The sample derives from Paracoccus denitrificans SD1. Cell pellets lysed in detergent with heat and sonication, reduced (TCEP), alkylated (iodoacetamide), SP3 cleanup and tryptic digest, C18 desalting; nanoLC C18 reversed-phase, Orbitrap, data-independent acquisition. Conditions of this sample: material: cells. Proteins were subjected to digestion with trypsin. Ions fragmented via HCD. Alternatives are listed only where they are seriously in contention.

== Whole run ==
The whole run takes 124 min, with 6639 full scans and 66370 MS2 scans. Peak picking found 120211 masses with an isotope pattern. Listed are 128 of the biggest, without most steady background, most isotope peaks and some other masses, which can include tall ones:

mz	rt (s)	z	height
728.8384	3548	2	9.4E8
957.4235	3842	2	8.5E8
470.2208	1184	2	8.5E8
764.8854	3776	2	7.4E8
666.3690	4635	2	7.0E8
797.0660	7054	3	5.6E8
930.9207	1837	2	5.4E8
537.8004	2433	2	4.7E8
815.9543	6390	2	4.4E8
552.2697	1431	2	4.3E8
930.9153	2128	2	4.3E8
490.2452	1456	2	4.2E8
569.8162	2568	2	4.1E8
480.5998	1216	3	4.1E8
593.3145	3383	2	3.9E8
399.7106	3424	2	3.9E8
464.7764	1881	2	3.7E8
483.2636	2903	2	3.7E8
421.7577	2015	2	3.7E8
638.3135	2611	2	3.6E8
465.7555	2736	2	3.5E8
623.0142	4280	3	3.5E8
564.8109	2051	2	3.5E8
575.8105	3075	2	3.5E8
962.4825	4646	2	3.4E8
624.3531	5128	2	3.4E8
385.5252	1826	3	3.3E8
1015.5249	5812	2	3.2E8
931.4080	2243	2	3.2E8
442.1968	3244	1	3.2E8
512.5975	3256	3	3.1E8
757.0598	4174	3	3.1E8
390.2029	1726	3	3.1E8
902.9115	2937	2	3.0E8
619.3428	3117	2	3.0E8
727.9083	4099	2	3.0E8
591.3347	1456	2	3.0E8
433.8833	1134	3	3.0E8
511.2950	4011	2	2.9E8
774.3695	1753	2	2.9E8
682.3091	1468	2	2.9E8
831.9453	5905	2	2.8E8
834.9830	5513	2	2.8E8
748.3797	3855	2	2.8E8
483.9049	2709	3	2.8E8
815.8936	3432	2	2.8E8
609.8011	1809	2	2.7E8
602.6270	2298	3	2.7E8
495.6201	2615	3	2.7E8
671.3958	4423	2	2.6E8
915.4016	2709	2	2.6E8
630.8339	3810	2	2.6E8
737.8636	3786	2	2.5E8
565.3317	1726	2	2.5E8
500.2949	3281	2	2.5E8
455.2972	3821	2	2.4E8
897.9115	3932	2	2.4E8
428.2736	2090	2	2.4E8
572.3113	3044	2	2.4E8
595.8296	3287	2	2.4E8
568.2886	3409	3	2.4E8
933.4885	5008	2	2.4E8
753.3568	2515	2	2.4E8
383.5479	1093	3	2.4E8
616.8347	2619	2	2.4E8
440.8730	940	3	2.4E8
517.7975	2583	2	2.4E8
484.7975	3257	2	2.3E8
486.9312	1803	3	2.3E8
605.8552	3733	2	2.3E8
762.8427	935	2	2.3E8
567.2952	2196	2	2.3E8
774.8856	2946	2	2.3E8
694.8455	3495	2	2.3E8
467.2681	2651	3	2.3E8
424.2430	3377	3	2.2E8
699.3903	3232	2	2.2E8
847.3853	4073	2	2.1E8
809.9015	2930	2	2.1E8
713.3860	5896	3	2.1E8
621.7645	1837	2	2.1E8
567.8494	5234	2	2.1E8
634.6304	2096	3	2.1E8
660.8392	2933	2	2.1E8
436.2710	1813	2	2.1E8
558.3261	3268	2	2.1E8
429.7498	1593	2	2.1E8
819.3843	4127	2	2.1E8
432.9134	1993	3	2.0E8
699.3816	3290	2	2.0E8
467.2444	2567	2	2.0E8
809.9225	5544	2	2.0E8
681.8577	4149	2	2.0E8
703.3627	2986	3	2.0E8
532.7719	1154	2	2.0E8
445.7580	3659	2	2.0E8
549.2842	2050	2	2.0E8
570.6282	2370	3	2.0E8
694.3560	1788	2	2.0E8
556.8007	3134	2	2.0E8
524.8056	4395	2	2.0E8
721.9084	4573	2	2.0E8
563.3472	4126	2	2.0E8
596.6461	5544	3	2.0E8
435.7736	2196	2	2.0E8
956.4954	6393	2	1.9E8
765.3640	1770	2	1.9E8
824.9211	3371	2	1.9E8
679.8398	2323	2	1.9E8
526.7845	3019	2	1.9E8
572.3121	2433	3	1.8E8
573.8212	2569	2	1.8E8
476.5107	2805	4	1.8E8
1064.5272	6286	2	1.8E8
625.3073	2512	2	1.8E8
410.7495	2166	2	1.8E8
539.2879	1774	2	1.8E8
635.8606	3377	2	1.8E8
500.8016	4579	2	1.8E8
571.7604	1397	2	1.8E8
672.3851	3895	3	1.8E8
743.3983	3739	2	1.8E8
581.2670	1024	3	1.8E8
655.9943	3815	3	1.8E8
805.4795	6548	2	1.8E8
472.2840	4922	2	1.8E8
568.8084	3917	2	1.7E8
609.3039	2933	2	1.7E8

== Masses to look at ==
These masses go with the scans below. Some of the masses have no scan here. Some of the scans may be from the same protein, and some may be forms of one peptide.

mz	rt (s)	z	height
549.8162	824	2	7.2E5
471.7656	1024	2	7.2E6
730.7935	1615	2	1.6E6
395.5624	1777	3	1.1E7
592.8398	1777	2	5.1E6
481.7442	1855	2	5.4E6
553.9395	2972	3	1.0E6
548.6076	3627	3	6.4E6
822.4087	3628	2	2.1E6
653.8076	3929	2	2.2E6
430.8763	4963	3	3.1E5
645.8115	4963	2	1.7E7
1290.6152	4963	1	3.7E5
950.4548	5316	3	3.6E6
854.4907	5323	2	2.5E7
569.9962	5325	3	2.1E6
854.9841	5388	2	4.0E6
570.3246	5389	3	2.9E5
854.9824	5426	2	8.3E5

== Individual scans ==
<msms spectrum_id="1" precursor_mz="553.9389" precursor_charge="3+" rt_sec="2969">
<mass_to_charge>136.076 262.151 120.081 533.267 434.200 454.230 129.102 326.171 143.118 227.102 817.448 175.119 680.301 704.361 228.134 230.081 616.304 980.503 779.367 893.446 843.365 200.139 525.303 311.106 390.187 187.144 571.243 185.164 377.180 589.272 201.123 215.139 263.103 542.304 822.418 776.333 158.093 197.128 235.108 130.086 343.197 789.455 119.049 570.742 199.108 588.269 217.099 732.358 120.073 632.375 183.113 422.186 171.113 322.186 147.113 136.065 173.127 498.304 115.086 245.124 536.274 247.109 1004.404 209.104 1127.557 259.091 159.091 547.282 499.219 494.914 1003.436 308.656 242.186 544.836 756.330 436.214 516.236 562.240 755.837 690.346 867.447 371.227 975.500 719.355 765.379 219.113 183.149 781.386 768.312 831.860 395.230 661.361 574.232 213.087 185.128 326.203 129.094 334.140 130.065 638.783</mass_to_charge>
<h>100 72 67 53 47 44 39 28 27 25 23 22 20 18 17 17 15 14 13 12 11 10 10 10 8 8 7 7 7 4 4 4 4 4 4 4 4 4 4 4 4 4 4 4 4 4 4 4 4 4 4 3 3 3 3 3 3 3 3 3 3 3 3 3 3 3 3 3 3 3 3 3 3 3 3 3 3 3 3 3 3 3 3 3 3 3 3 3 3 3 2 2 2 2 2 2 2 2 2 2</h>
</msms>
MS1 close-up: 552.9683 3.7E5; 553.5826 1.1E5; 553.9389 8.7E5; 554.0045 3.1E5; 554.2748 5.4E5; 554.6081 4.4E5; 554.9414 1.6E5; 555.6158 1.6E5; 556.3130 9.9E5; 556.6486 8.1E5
What it could be:
#1 IKEEFGIYM(+15.99)VGDSR - 0.98
Source protein: Aromatic-amino-acid aminotransferase (tyrB, P95468)
Annotation:
Imm-F: 120.081
Imm-Y: 136.076
internal GI-CO: 143.118
y1-NH3: 158.093
internal GI: 171.113
y1: 175.119
b2: 242.186
y2-NH3: 245.124
internal M(+15.99)V: 247.109
internal EE: 259.091
y2: 262.151
internal YM(+15.99): 311.106
internal EFG: 334.140
b3: 371.227
y3: 377.180
y7-CH4SO²⁺: 390.187
y7²⁺: 422.186
y4: 434.200
y5-NH3: 516.236
y5: 533.267
y6-CH4SO: 616.304
y6: 680.301
b6: 704.361
y7-CH4SO: 779.367
a7: 789.455
b7: 817.448
y7: 843.365
b8: 980.503

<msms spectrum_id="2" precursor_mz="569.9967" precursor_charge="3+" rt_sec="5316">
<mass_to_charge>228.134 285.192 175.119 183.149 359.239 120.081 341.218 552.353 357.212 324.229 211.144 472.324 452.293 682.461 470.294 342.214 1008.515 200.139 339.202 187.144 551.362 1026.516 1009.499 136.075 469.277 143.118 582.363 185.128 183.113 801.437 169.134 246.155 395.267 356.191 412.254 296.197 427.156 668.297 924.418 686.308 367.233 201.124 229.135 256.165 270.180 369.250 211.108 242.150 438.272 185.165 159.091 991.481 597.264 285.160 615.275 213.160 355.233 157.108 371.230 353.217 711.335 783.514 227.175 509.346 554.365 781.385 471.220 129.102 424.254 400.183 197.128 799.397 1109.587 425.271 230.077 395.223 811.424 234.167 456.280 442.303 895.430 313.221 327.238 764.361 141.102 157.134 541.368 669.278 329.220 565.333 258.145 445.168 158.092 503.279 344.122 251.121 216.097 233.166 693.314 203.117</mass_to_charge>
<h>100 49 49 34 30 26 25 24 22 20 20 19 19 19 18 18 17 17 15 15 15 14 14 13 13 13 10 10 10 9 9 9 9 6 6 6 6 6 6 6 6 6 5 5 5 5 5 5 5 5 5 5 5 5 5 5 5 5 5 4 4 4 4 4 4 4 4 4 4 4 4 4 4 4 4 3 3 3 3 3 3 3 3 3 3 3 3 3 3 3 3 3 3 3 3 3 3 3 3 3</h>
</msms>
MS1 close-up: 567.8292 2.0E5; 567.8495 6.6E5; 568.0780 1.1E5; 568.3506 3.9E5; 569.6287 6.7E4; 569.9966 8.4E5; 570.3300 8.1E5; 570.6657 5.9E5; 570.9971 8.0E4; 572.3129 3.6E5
What it could be:
#1 INIAGLNDNTIPILAR - 0.99
Source protein: Aromatic-amino-acid aminotransferase (tyrB, P95468)
Annotation:
y1-H2O: 157.108
internal IA-CO: 157.134
y1-NH3: 158.092
y1: 175.119
internal IP-CO: 183.149
internal IA: 185.128
a2: 200.139
b2-NH3: 211.108
internal IP: 211.144
internal NT: 216.097
internal IL: 227.175
b2: 228.134
b2 13C: 229.135
internal ND: 230.077
internal IAG: 242.150
y2: 246.155
y5²⁺: 285.192
a3: 313.221
internal IPI: 324.229
b3: 341.218
y3-NH3: 342.214
internal NDN: 344.122
internal IAGL: 355.233
internal NIAG: 356.191
y3: 359.239
b4-NH3: 395.223
internal PILA: 395.267
internal GLND: 400.183
b4: 412.254
internal NDNT: 445.168
b5: 469.277
y4: 472.324
y5-NH3: 552.353
a6: 554.365
b6-NH3: 565.333
b6: 582.363
y6: 682.461
y7: 783.514
b8: 811.424
b10-H2O: 1008.515
b10-NH3: 1009.499
b10: 1026.516
y10-NH3: 1109.587

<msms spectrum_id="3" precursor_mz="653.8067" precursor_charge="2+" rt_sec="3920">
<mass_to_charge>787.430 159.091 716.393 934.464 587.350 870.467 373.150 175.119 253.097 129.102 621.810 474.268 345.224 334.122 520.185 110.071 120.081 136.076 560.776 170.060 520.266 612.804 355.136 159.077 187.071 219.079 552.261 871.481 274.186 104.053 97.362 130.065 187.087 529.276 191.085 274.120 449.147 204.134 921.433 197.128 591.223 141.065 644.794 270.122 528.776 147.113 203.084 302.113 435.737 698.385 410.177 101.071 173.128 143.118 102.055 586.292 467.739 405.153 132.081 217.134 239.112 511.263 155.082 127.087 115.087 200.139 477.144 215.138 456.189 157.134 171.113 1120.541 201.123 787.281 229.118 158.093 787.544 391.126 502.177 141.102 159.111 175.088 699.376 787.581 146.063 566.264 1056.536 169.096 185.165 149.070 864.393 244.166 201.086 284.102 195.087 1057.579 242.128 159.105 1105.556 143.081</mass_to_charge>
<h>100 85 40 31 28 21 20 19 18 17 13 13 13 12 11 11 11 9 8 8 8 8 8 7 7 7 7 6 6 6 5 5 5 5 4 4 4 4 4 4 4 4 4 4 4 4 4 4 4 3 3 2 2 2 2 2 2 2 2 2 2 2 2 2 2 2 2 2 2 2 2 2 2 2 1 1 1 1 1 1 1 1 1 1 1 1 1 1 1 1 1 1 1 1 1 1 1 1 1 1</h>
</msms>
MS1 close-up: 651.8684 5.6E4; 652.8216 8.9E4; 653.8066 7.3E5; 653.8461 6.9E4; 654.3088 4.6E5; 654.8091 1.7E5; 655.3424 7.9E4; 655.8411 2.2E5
What it could be:
#1 ADWM(+15.99)AELEAVR - 0.99
Source protein: Aromatic-amino-acid aminotransferase (tyrB, P95468)
Annotation:
Imm-E: 102.055
Imm-M: 104.053
internal AV-CO: 143.118
y1-NH3: 158.093
a2: 159.077
Imm-W: 159.091
internal AV: 171.113
y1: 175.119
b2: 187.071
internal M(+15.99)A-CO: 191.085
internal AE: 201.086
internal M(+15.99)A: 219.079
internal DW-CO: 274.120
y2: 274.186
internal DW: 302.113
internal WM(+15.99): 334.122
y3: 345.224
b3-H2O: 355.136
b3: 373.150
y8-CH4SO²⁺: 435.737
internal DWM(+15.99): 449.147
b4-CH4SO: 456.189
y8²⁺: 467.739
y4: 474.268
b4-H2O: 502.177
b4: 520.185
y9-CH4SO²⁺: 528.776
y9-NH3²⁺: 552.261
y9²⁺: 560.776
y5: 587.350
b5: 591.223
p-CH4SO²⁺: 621.810
y6-H2O: 698.385
y6: 716.393
y7: 787.430
y8-CH4SO: 870.467
y8: 934.464
y9: 1120.541

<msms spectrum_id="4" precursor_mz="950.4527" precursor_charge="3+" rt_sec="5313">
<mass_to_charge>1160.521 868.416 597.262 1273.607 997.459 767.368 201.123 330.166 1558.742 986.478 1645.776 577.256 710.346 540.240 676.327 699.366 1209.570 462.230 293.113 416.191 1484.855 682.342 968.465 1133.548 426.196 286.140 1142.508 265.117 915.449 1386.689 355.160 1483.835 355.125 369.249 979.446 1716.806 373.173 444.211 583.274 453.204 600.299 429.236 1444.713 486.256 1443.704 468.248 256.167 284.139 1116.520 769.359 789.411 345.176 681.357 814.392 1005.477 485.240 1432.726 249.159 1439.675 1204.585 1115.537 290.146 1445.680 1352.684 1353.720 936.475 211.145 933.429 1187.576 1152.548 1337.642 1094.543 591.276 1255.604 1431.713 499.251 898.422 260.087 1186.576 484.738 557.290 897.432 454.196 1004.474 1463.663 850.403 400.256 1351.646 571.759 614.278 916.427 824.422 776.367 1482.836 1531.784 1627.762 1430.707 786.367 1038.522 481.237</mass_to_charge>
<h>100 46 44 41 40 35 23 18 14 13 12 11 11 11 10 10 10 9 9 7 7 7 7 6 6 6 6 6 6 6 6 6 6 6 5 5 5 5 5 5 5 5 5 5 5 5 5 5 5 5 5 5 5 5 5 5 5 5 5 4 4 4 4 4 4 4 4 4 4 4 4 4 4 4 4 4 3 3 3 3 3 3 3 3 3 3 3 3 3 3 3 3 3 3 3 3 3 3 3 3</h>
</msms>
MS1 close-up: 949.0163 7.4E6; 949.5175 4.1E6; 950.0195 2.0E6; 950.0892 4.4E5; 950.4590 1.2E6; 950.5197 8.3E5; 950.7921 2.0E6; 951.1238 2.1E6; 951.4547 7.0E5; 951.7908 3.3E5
What it could be: not identified

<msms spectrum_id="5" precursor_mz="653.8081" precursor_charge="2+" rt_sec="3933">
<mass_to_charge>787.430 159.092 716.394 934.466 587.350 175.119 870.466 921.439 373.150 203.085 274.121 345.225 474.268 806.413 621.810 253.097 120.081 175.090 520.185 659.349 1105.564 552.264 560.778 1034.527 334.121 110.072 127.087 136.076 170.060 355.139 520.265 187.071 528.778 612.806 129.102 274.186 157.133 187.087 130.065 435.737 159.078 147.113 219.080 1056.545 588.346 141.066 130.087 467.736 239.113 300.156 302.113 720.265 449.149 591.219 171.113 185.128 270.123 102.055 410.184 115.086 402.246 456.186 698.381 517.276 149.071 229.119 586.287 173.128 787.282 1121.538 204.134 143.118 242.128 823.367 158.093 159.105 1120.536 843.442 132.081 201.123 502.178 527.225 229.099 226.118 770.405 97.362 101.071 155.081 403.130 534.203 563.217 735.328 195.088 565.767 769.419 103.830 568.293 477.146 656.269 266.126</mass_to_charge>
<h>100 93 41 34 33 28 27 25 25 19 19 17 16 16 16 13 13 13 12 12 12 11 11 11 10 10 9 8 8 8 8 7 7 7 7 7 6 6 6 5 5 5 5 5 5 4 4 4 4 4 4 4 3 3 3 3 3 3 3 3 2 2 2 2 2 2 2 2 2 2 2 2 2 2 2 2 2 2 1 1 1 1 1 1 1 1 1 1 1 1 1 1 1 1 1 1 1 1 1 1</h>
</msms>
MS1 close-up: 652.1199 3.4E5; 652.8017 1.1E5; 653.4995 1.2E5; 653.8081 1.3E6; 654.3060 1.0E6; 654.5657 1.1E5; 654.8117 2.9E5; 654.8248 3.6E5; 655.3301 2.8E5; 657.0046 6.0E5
The same precursor as scan 3 and at about the same time. The peaks in common include that scan's y4, y5, y6, y7, y8, y8²⁺, y9 and y9²⁺.
What it could be:
#1 ADWM(+15.99)AELEAVR - 0.99
Source protein: Aromatic-amino-acid aminotransferase (tyrB, P95468)
Annotation:
Imm-E: 102.055
internal AV-CO: 143.118
y1-NH3: 158.093
a2: 159.078
Imm-W: 159.092
internal AV: 171.113
y1: 175.119
b2: 187.071
internal M(+15.99)A: 219.080
internal DW-CO: 274.121
y2: 274.186
internal EAV: 300.156
internal DW: 302.113
internal WM(+15.99): 334.121
y3: 345.225
b3-H2O: 355.139
b3: 373.150
y8-CH4SO²⁺: 435.737
internal DWM(+15.99): 449.149
b4-CH4SO: 456.186
y8²⁺: 467.736
y4: 474.268
b4-H2O: 502.178
b4: 520.185
b5-CH4SO: 527.225
y9-CH4SO²⁺: 528.778
internal WM(+15.99)AE: 534.203
y9-NH3²⁺: 552.264
y9²⁺: 560.778
y5: 587.350
b5: 591.219
p-CH4SO²⁺: 621.810
b6-CH4SO: 656.269
y6-H2O: 698.381
y6: 716.394
b6: 720.265
y7-H2O: 769.419
y7-NH3: 770.405
y7: 787.430
y8-CH4SO: 870.466
y8: 934.466
y9-CH4SO: 1056.545
y9: 1120.536
y9 13C: 1121.538

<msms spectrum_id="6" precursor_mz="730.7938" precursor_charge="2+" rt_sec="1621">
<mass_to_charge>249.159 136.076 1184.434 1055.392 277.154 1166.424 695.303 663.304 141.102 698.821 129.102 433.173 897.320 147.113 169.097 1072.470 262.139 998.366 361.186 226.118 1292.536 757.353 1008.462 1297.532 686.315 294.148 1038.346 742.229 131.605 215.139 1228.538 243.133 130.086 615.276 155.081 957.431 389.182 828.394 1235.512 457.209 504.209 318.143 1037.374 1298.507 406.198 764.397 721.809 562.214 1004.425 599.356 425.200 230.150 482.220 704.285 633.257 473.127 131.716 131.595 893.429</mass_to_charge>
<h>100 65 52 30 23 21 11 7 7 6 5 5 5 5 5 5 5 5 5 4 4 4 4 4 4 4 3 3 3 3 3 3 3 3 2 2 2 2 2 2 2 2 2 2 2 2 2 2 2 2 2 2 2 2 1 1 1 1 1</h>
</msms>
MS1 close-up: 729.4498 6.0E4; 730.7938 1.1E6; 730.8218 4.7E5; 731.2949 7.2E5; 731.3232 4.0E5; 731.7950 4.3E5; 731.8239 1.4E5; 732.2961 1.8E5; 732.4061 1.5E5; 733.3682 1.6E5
What it could be: no confident match

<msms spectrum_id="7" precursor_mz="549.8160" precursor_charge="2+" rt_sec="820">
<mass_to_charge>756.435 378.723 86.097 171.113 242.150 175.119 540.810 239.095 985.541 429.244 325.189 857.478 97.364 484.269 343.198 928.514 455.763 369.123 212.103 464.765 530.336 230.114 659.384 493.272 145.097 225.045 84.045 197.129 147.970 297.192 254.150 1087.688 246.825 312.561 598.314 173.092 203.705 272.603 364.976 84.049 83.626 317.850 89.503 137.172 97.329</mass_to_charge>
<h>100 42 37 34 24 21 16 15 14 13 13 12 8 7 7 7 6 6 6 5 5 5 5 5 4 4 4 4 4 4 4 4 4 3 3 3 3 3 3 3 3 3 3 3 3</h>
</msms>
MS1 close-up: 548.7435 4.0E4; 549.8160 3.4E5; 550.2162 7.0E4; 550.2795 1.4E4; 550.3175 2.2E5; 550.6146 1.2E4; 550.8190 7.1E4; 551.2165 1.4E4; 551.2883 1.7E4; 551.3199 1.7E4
What it could be:
#1 LGATPEQVKR - 0.99
Source protein: Aromatic-amino-acid aminotransferase (tyrB, P95468)
Annotation:
Imm-E-H2O: 84.045
Imm-L/I: 86.097
internal AT-CO: 145.097
b2: 171.113
internal AT: 173.092
y1: 175.119
internal GAT-H2O: 212.103
internal GAT: 230.114
b3: 242.150
b4-H2O: 325.189
b4: 343.198
y6²⁺: 378.723
y7²⁺: 429.244
y8-H2O²⁺: 455.763
y8²⁺: 464.765
y9-H2O²⁺: 484.269
y9²⁺: 493.272
y4: 530.336
p-H2O²⁺: 540.810
y5: 659.384
y6: 756.435
y7: 857.478
y8: 928.514
y9: 985.541

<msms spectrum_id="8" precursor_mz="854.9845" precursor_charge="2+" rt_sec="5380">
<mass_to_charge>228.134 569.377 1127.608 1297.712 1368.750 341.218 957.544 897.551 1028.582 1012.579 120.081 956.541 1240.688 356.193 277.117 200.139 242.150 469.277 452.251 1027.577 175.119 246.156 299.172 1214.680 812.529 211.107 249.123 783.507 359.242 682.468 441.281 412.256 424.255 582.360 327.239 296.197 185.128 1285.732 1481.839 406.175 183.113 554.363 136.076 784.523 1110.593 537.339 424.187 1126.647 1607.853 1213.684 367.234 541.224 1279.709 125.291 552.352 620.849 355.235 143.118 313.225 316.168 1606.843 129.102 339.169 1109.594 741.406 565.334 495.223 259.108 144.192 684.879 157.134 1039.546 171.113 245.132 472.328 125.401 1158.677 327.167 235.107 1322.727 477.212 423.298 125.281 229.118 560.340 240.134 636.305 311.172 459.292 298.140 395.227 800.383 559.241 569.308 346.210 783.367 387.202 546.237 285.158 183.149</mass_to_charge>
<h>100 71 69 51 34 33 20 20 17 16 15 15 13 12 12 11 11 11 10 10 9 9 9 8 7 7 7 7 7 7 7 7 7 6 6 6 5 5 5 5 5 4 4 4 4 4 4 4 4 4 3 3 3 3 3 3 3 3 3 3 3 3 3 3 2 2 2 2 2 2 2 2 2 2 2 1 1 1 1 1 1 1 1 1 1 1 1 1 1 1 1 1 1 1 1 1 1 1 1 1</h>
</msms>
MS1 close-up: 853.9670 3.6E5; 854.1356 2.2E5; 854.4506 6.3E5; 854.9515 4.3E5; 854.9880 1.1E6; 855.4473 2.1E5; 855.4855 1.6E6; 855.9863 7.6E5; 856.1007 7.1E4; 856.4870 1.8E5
Against scan 2, the neutral mass is about 0.99 Da heavier. The peaks in common include that scan's b5, b6, y1, y2, y3, y4, y6 and y7.
What it could be:
#1 INIAGLN(+0.98)DNTIPILAR - 0.99
Source protein: Aromatic-amino-acid aminotransferase (tyrB, P95468)
Annotation:
internal GL-CO: 143.118
internal IA-CO: 157.134
internal GL: 171.113
y1: 175.119
internal IA: 185.128
a2: 200.139
b2-NH3: 211.107
b2: 228.134
internal LN(+0.98): 229.118
internal IAG: 242.150
y2: 246.156
internal NIA: 299.172
a3: 313.225
b3: 341.218
internal IAGL: 355.235
internal NIAG: 356.193
y3: 359.242
b4-NH3: 395.227
b4: 412.256
a5: 441.281
b5-NH3: 452.251
b5: 469.277
y4: 472.328
y5-NH3: 552.352
a6: 554.363
b6-NH3: 565.334
y5: 569.377
b6: 582.360
y11²⁺: 620.849
y6: 682.468
y13²⁺: 684.879
y7: 783.507
y8: 897.551
y9: 1012.579
y10-H2O: 1109.594
y10: 1127.608
y11: 1240.688
y12-H2O: 1279.709
y12: 1297.712
y13: 1368.750
y14: 1481.839

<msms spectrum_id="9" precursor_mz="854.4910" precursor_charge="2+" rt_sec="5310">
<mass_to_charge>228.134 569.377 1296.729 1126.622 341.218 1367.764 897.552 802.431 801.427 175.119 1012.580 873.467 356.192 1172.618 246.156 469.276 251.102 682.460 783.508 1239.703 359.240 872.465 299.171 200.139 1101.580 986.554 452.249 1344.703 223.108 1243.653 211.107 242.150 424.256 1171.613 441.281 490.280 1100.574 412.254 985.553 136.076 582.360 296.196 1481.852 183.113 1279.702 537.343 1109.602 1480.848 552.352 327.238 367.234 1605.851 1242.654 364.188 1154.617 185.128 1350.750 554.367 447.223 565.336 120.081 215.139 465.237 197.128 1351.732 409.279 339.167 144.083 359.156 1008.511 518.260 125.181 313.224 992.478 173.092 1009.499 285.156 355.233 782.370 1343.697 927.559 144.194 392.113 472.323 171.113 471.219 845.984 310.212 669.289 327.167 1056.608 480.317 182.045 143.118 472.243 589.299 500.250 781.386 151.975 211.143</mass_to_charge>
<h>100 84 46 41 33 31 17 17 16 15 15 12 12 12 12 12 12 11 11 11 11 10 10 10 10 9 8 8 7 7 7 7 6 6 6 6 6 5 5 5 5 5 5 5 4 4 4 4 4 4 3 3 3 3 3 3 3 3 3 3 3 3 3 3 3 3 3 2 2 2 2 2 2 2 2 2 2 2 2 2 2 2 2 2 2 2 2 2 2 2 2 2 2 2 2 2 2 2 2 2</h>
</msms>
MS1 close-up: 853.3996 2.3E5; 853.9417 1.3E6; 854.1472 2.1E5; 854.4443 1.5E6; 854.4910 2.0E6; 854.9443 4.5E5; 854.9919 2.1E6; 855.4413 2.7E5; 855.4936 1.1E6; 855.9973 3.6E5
The same neutral mass as scan 2, in a different charge state and at about the same time. Recurring here: that scan's b5, b6, y1, y2, y3, y4, y6 and y7.
What it could be:
#1 INIAGLNDNTIPILAR - 0.99
Source protein: Aromatic-amino-acid aminotransferase (tyrB, P95468)
Annotation:
internal GL-CO: 143.118
internal GL: 171.113
y1: 175.119
internal IA: 185.128
internal TI-H2O: 197.128
a2: 200.139
b2-NH3: 211.107
internal IP: 211.143
internal TI: 215.139
b2: 228.134
internal IAG: 242.150
y2: 246.156
internal GLN: 285.156
internal NIA: 299.171
a3: 313.224
b3: 341.218
internal IAGL: 355.233
internal NIAG: 356.192
y3: 359.240
b4: 412.254
a5: 441.281
b5-NH3: 452.249
b5: 469.276
y4: 472.323
y5-NH3: 552.352
a6: 554.367
b6-NH3: 565.336
y5: 569.377
b6: 582.360
y6: 682.460
y7: 783.508
p-NH3²⁺: 845.984
y8: 897.552
b10-H2O: 1008.511
b10-NH3: 1009.499
y9: 1012.580
y10-NH3: 1109.602
y10: 1126.622
y11: 1239.703
y12-NH3: 1279.702
y12: 1296.729
y13: 1367.764
y14: 1480.848
y14 13C: 1481.852
Likely co-fragmented peptide: SYLTAADLAPVDAMIR, 2+, precursor 853.94. Ions: b2 251.102, b3 364.188, b4 465.237, y4 490.280, y7 801.427, y8 872.465, y9 985.553, y10 1100.574, y11 1171.613, y12 1242.654, y13 1343.697

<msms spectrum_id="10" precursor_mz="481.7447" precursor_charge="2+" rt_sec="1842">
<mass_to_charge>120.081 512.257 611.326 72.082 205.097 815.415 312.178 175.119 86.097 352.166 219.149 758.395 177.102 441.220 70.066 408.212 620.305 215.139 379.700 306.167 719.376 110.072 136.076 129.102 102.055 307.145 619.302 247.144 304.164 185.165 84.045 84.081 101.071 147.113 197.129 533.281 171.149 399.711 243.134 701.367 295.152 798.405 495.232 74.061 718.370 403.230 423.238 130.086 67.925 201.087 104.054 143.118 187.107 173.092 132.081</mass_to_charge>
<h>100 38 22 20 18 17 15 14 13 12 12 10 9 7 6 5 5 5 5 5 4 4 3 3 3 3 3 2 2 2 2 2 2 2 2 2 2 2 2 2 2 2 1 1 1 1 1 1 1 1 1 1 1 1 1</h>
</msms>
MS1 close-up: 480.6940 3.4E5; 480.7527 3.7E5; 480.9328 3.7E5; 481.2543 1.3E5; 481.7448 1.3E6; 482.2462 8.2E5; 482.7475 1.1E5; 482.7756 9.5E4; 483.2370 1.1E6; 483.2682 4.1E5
What it could be:
#1 FGFVAEHR - 0.99
Source protein: Aromatic-amino-acid aminotransferase (tyrB, P95468)
Annotation:
Imm-V: 72.082
Imm-E-H2O: 84.045
Imm-E: 102.055
Imm-H: 110.072
Imm-F: 120.081
internal AE-CO: 173.092
y1: 175.119
a2: 177.102
internal AE: 201.087
b2: 205.097
internal FV-CO: 219.149
internal FV: 247.144
y2-NH3: 295.152
internal GFV: 304.164
y5²⁺: 306.167
y2: 312.178
b3: 352.166
y6²⁺: 379.700
y7²⁺: 408.212
y3: 441.220
y4-NH3: 495.232
y4: 512.257
y5: 611.326
y6: 758.395
y7: 815.415

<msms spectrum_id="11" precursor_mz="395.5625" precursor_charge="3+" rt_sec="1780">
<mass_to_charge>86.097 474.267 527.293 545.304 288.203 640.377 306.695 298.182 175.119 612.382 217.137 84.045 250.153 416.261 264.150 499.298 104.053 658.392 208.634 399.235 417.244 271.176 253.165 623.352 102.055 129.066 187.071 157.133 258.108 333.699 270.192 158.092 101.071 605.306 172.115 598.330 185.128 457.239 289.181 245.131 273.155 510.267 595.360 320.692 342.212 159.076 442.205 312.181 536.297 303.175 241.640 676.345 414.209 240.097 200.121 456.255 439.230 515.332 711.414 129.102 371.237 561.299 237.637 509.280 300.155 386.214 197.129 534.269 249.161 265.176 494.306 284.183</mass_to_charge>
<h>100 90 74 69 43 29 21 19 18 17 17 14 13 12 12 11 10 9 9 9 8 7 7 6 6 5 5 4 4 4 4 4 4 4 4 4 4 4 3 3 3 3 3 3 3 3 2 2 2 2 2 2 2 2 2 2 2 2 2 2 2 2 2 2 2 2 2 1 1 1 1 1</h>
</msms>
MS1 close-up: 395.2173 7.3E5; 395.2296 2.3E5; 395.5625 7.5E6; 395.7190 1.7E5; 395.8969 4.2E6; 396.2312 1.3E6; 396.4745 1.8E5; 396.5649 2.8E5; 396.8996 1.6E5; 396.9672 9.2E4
What it could be:
#1 LREQLAGELR - 0.99
Source protein: Aromatic-amino-acid aminotransferase (tyrB, P95468)
Annotation:
Imm-E-H2O: 84.045
Imm-L/I: 86.097
Imm-Q: 101.071
Imm-E: 102.055
internal AG: 129.066
internal LA-CO: 157.133
y1-NH3: 158.092
internal GE-CO: 159.076
y1: 175.119
internal LA: 185.128
internal GE: 187.071
b3²⁺: 200.121
y4²⁺: 237.637
internal EQ-H2O: 240.097
b2-NH3: 253.165
internal EQ: 258.108
b4²⁺: 264.150
b2: 270.192
y2-NH3: 271.176
y5²⁺: 273.155
y2: 288.203
internal GEL: 300.155
b5-NH3²⁺: 312.181
b5²⁺: 320.692
a3: 371.237
b3: 399.235
internal REQ: 414.209
y3: 417.244
y4-H2O: 456.255
y4-NH3: 457.239
y4: 474.267
a4: 499.298
b4-H2O: 509.280
b4-NH3: 510.267
b4: 527.293
y9²⁺: 536.297
y5: 545.304
a5: 612.382
b5-NH3: 623.352
b5: 640.377
y6: 658.392
b6: 711.414

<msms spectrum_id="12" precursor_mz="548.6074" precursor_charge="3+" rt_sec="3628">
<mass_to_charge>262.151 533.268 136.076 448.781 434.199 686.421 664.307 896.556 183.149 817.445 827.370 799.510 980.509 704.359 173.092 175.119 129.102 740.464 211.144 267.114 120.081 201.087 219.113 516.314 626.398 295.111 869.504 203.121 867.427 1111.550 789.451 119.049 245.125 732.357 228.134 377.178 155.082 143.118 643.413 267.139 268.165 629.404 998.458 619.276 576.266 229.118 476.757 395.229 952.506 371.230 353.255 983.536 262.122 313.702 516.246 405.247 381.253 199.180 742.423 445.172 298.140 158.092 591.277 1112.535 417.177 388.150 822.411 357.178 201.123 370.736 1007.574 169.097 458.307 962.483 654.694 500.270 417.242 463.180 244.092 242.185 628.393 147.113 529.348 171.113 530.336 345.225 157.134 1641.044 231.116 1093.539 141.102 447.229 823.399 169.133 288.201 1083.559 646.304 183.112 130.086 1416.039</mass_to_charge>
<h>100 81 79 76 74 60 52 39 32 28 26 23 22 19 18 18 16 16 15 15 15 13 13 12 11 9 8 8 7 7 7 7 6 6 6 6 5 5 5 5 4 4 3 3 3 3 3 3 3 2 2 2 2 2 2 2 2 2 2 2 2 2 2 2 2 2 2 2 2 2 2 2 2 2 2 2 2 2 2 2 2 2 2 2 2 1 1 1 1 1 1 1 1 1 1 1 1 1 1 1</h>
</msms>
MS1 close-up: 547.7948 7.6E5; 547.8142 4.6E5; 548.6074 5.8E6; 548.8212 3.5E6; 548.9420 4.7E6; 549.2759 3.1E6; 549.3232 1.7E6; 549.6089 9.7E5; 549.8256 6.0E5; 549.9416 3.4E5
Compared with scan 1, this peptide measures about 15.99 Da lighter. Recurring here: that scan's b6, b7, b8, y1, y2, y3, y4 and y5. Moved by the same mass: that scan's y6 to 664.307, y7 to 827.370.
What it could be:
#1 IKEEFGIYMVGDSR - 0.99
Source protein: Aromatic-amino-acid aminotransferase (tyrB, P95468)
Annotation:
Imm-F: 120.081
Imm-Y: 136.076
internal GI-CO: 143.118
y1-NH3: 158.092
internal GI: 171.113
y1: 175.119
internal MV-CO: 203.121
internal MV: 231.116
b2: 242.185
y2-NH3: 245.125
y2: 262.151
internal YM-CO: 267.114
y5²⁺: 267.139
internal YM: 295.111
b3: 371.230
y3: 377.178
y4-NH3: 417.177
y4: 434.199
internal EEFG: 463.180
b4: 500.270
y5-NH3: 516.246
y5: 533.268
y6: 664.307
b6: 704.359
a7: 789.451
b7: 817.445
p²⁺: 822.411
y7: 827.370
b8: 980.509
a9: 1083.559
b9-H2O: 1093.539
b9: 1111.550
Likely co-fragmented peptide: AEPLGIEIVR, 2+, precursor 548.82. Ions: b2 201.087, b3 298.140, y4 516.314, y6 686.421, y8 896.556

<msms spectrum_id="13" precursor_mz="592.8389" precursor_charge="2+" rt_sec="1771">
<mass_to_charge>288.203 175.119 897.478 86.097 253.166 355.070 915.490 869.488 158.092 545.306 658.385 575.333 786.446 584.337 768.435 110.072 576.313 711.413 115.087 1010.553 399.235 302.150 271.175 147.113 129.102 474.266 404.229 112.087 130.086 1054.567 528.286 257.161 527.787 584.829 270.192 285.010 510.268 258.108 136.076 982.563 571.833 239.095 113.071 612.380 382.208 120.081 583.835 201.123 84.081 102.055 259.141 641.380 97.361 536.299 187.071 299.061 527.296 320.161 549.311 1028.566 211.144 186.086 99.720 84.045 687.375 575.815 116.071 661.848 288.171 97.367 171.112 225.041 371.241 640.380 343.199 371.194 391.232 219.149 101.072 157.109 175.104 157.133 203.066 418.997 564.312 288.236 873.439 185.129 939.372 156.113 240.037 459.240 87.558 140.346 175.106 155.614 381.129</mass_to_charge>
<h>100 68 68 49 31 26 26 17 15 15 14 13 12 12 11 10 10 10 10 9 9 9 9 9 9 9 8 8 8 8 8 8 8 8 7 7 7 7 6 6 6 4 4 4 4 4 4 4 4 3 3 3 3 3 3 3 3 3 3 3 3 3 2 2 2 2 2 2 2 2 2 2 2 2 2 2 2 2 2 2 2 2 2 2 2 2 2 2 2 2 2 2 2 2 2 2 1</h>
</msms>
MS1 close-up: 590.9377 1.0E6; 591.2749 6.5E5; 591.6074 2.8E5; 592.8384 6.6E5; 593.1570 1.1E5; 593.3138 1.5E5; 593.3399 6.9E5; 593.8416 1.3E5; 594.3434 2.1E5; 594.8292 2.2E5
The same neutral mass as scan 11, at another charge and at about the same time. Shared peaks include scan 11's b5, b6, y1, y2, y4, y5, y6 and y9²⁺.
What it could be:
#1 LREQLAGELR - 0.99
Source protein: Aromatic-amino-acid aminotransferase (tyrB, P95468)
Annotation:
Imm-E-H2O: 84.045
Imm-L/I: 86.097
Imm-Q: 101.072
Imm-E: 102.055
Imm-R-NH3: 112.087
y1-H2O: 157.109
internal LA-CO: 157.133
y1-NH3: 158.092
y1: 175.119
internal LA: 185.129
internal GE: 187.071
b2-NH3: 253.166
internal EQ: 258.108
b2: 270.192
y2-NH3: 271.175
y2: 288.203
internal EQL: 371.194
a3: 371.241
b3-NH3: 382.208
b3: 399.235
y4: 474.266
b4-NH3: 510.268
b4: 527.296
y9-NH3²⁺: 527.787
y9-NH3²⁺ 13C: 528.286
y9²⁺: 536.299
y5: 545.306
p-H2O²⁺: 583.835
a5: 612.380
b5: 640.380
y6: 658.385
b6: 711.413
b7: 768.435
y7: 786.446
a8: 869.488
b8: 897.478
y8: 915.490
a9: 982.563
b9: 1010.553
y9-NH3: 1054.567

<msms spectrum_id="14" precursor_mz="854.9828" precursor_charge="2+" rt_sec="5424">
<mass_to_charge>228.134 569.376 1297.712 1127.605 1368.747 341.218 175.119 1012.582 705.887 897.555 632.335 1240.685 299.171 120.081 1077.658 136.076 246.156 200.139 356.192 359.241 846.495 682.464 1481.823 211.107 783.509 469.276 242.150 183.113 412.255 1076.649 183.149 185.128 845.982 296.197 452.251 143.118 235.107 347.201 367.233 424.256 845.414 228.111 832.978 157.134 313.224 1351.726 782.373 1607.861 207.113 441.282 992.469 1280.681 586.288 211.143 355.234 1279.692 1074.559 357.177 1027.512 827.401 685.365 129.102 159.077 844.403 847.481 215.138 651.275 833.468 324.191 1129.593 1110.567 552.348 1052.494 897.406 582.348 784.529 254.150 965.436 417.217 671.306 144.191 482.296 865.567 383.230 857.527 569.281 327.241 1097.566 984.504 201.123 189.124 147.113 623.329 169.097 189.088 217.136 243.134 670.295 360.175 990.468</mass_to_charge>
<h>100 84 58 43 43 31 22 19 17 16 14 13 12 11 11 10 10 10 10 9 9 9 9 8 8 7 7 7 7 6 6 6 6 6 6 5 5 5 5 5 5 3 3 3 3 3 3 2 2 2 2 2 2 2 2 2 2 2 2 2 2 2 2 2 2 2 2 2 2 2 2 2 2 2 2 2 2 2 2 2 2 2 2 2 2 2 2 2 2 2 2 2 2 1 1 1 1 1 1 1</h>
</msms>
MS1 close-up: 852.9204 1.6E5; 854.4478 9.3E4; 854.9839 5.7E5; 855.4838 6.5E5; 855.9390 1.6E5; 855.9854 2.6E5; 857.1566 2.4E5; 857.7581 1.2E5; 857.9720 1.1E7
Same precursor as scan 8. Recurring here: scan 8's y7, y8, y9, y10, y11, y12, y13 and y14.
What it could be:
#1 INIAGLN(+0.98)DNTIPILAR - 0.99
Source protein: Aromatic-amino-acid aminotransferase (tyrB, P95468)
Annotation:
internal IA-CO: 157.134
y1: 175.119
internal IP-CO: 183.149
internal IA: 185.128
a2: 200.139
b2-NH3: 211.107
internal IP: 211.143
internal TI: 215.138
b2: 228.134
internal IAG: 242.150
y2: 246.156
internal NIA: 299.171
a3: 313.224
b3-NH3: 324.191
b3: 341.218
internal IAGL: 355.234
internal NIAG: 356.192
internal AGLN(+0.98): 357.177
y3: 359.241
b4: 412.255
a5: 441.282
b5-NH3: 452.251
b5: 469.276
y5-NH3: 552.348
y5: 569.376
y6: 682.464
y7: 783.509
p-H2O²⁺: 845.982
y8: 897.555
y9: 1012.582
b10: 1027.512
y10: 1127.605
y11: 1240.685
y12-H2O: 1279.692
y12-NH3: 1280.681
y12: 1297.712
y13-NH3: 1351.726
y13: 1368.747
y14: 1481.823

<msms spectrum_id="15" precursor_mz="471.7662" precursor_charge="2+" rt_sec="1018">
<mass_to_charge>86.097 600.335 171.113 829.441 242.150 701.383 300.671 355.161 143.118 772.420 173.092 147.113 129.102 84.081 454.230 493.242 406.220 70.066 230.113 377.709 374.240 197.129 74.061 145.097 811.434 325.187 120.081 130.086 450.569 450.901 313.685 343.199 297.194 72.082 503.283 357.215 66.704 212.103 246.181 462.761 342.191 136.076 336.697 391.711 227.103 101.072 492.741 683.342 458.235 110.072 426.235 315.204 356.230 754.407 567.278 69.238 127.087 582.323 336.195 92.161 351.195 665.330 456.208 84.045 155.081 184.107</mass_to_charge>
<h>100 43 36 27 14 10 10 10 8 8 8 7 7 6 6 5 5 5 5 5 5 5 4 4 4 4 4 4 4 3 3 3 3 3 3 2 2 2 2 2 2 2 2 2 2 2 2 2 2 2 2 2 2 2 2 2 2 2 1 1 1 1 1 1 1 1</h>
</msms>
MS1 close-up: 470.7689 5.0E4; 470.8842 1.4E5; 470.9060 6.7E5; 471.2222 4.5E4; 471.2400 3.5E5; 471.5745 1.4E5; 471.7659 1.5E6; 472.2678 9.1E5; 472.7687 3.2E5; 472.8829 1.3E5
Relative to scan 7, the neutral mass is about 156.10 Da lighter. Recurring here: scan 7's b2, b3 and b4. Shifted by that mass, divided by the ion's charge: scan 7's y4 to 374.240 (y3 here), y5 to 503.283 (y4 here), y6 to 600.335 (y5 here), y6²⁺ to 300.671 (y5²⁺ here), y7 to 701.383 (y6 here).
What it could be:
#1 LGATPEQVK - 0.99
Source protein: Aromatic-amino-acid aminotransferase (tyrB, P95468)
Annotation:
Imm-P: 70.066
Imm-V: 72.082
Imm-T: 74.061
Imm-E-H2O: 84.045
Imm-K-NH3: 84.081
Imm-L/I: 86.097
Imm-Q: 101.072
y1-H2O: 129.102
y1-NH3: 130.086
a2: 143.118
internal AT-CO: 145.097
y1: 147.113
internal AT-H2O: 155.081
b2: 171.113
internal AT: 173.092
internal GAT-H2O: 212.103
internal PE: 227.103
internal GAT: 230.113
b3: 242.150
y2: 246.181
y5²⁺: 300.671
a4: 315.204
b4-H2O: 325.187
y6-H2O²⁺: 342.191
b4: 343.199
y6²⁺: 351.195
internal PEQ: 355.161
y3-H2O: 356.230
y3-NH3: 357.215
y3: 374.240
y7-H2O²⁺: 377.709
y8-H2O²⁺: 406.220
internal PEQV: 454.230
internal TPEQ: 456.208
p-H2O²⁺: 462.761
y4: 503.283
y5-H2O: 582.323
y5: 600.335
y6: 701.383
y7-H2O: 754.407
y7: 772.420
y8-H2O: 811.434
y8: 829.441

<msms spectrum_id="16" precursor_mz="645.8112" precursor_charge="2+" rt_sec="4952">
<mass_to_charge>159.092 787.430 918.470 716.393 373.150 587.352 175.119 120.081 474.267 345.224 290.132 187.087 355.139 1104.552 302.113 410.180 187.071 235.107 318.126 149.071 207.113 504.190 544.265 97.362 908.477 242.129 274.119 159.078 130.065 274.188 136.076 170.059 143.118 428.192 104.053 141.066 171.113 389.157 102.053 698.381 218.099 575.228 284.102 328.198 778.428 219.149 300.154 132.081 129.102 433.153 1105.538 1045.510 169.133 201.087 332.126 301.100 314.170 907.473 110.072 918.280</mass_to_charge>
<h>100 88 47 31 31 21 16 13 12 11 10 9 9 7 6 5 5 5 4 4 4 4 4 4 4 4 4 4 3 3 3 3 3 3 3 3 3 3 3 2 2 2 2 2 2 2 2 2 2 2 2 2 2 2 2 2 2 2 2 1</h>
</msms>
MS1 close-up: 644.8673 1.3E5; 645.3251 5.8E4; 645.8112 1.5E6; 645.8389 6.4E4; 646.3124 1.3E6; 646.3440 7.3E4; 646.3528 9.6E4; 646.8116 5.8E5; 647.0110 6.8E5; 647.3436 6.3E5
Against scan 3, this peptide measures about 15.99 Da lighter. The peaks in common include that scan's b3, y1, y2, y3, y4, y5, y6 and y7. Shifted by that mass: scan 3's b4 to 504.190, b5 to 575.228, y8 to 918.470, y9 to 1104.552.
What it could be:
#1 ADWMAELEAVR - 0.99
Source protein: Aromatic-amino-acid aminotransferase (tyrB, P95468)
Annotation:
Imm-M: 104.053
internal AV-CO: 143.118
a2: 159.078
Imm-W: 159.092
internal AV: 171.113
y1: 175.119
b2: 187.071
internal AE: 201.087
internal DW-CO: 274.119
y2: 274.188
internal WM-CO: 290.132
internal EAV: 300.154
internal DW: 302.113
internal AEL: 314.170
internal WM: 318.126
y3-NH3: 328.198
internal MAE: 332.126
y3: 345.224
b3-H2O: 355.139
b3: 373.150
internal DWM: 433.153
y4: 474.267
b4: 504.190
y9-NH3²⁺: 544.265
b5: 575.228
y5: 587.352
y6-H2O: 698.381
y6: 716.393
y7: 787.430
y8: 918.470
y9: 1104.552

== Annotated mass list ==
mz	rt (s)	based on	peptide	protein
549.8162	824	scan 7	LGATPEQVKR	tyrB
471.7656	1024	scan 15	LGATPEQVK	tyrB
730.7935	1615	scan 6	unknown	-
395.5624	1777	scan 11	LREQLAGELR	tyrB
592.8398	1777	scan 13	LREQLAGELR	tyrB
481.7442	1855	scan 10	FGFVAEHR	tyrB
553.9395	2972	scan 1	IKEEFGIYM(+15.99)VGDSR	tyrB
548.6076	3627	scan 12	IKEEFGIYMVGDSR	tyrB
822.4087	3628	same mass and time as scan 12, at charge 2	IKEEFGIYMVGDSR	tyrB
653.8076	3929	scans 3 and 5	ADWM(+15.99)AELEAVR	tyrB
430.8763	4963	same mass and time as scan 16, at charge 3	ADWMAELEAVR	tyrB
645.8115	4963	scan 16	ADWMAELEAVR	tyrB
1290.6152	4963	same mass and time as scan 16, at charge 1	ADWMAELEAVR	tyrB
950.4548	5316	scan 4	unknown	-
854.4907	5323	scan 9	INIAGLNDNTIPILAR	tyrB
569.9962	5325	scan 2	INIAGLNDNTIPILAR	tyrB
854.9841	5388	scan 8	INIAGLN(+0.98)DNTIPILAR	tyrB
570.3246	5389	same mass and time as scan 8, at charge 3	INIAGLN(+0.98)DNTIPILAR	tyrB
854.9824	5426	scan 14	INIAGLN(+0.98)DNTIPILAR	tyrB

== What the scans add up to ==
- Scans 1, 2, 3, 5, 7, 8, 9, 10, 11, 12, 13, 14, 15 and 16: 7 peptides of Aromatic-amino-acid aminotransferase (tyrB, P95468). These scans cover residues 302-312, 318-327, 335-342 and 348-387 of its 394 residues.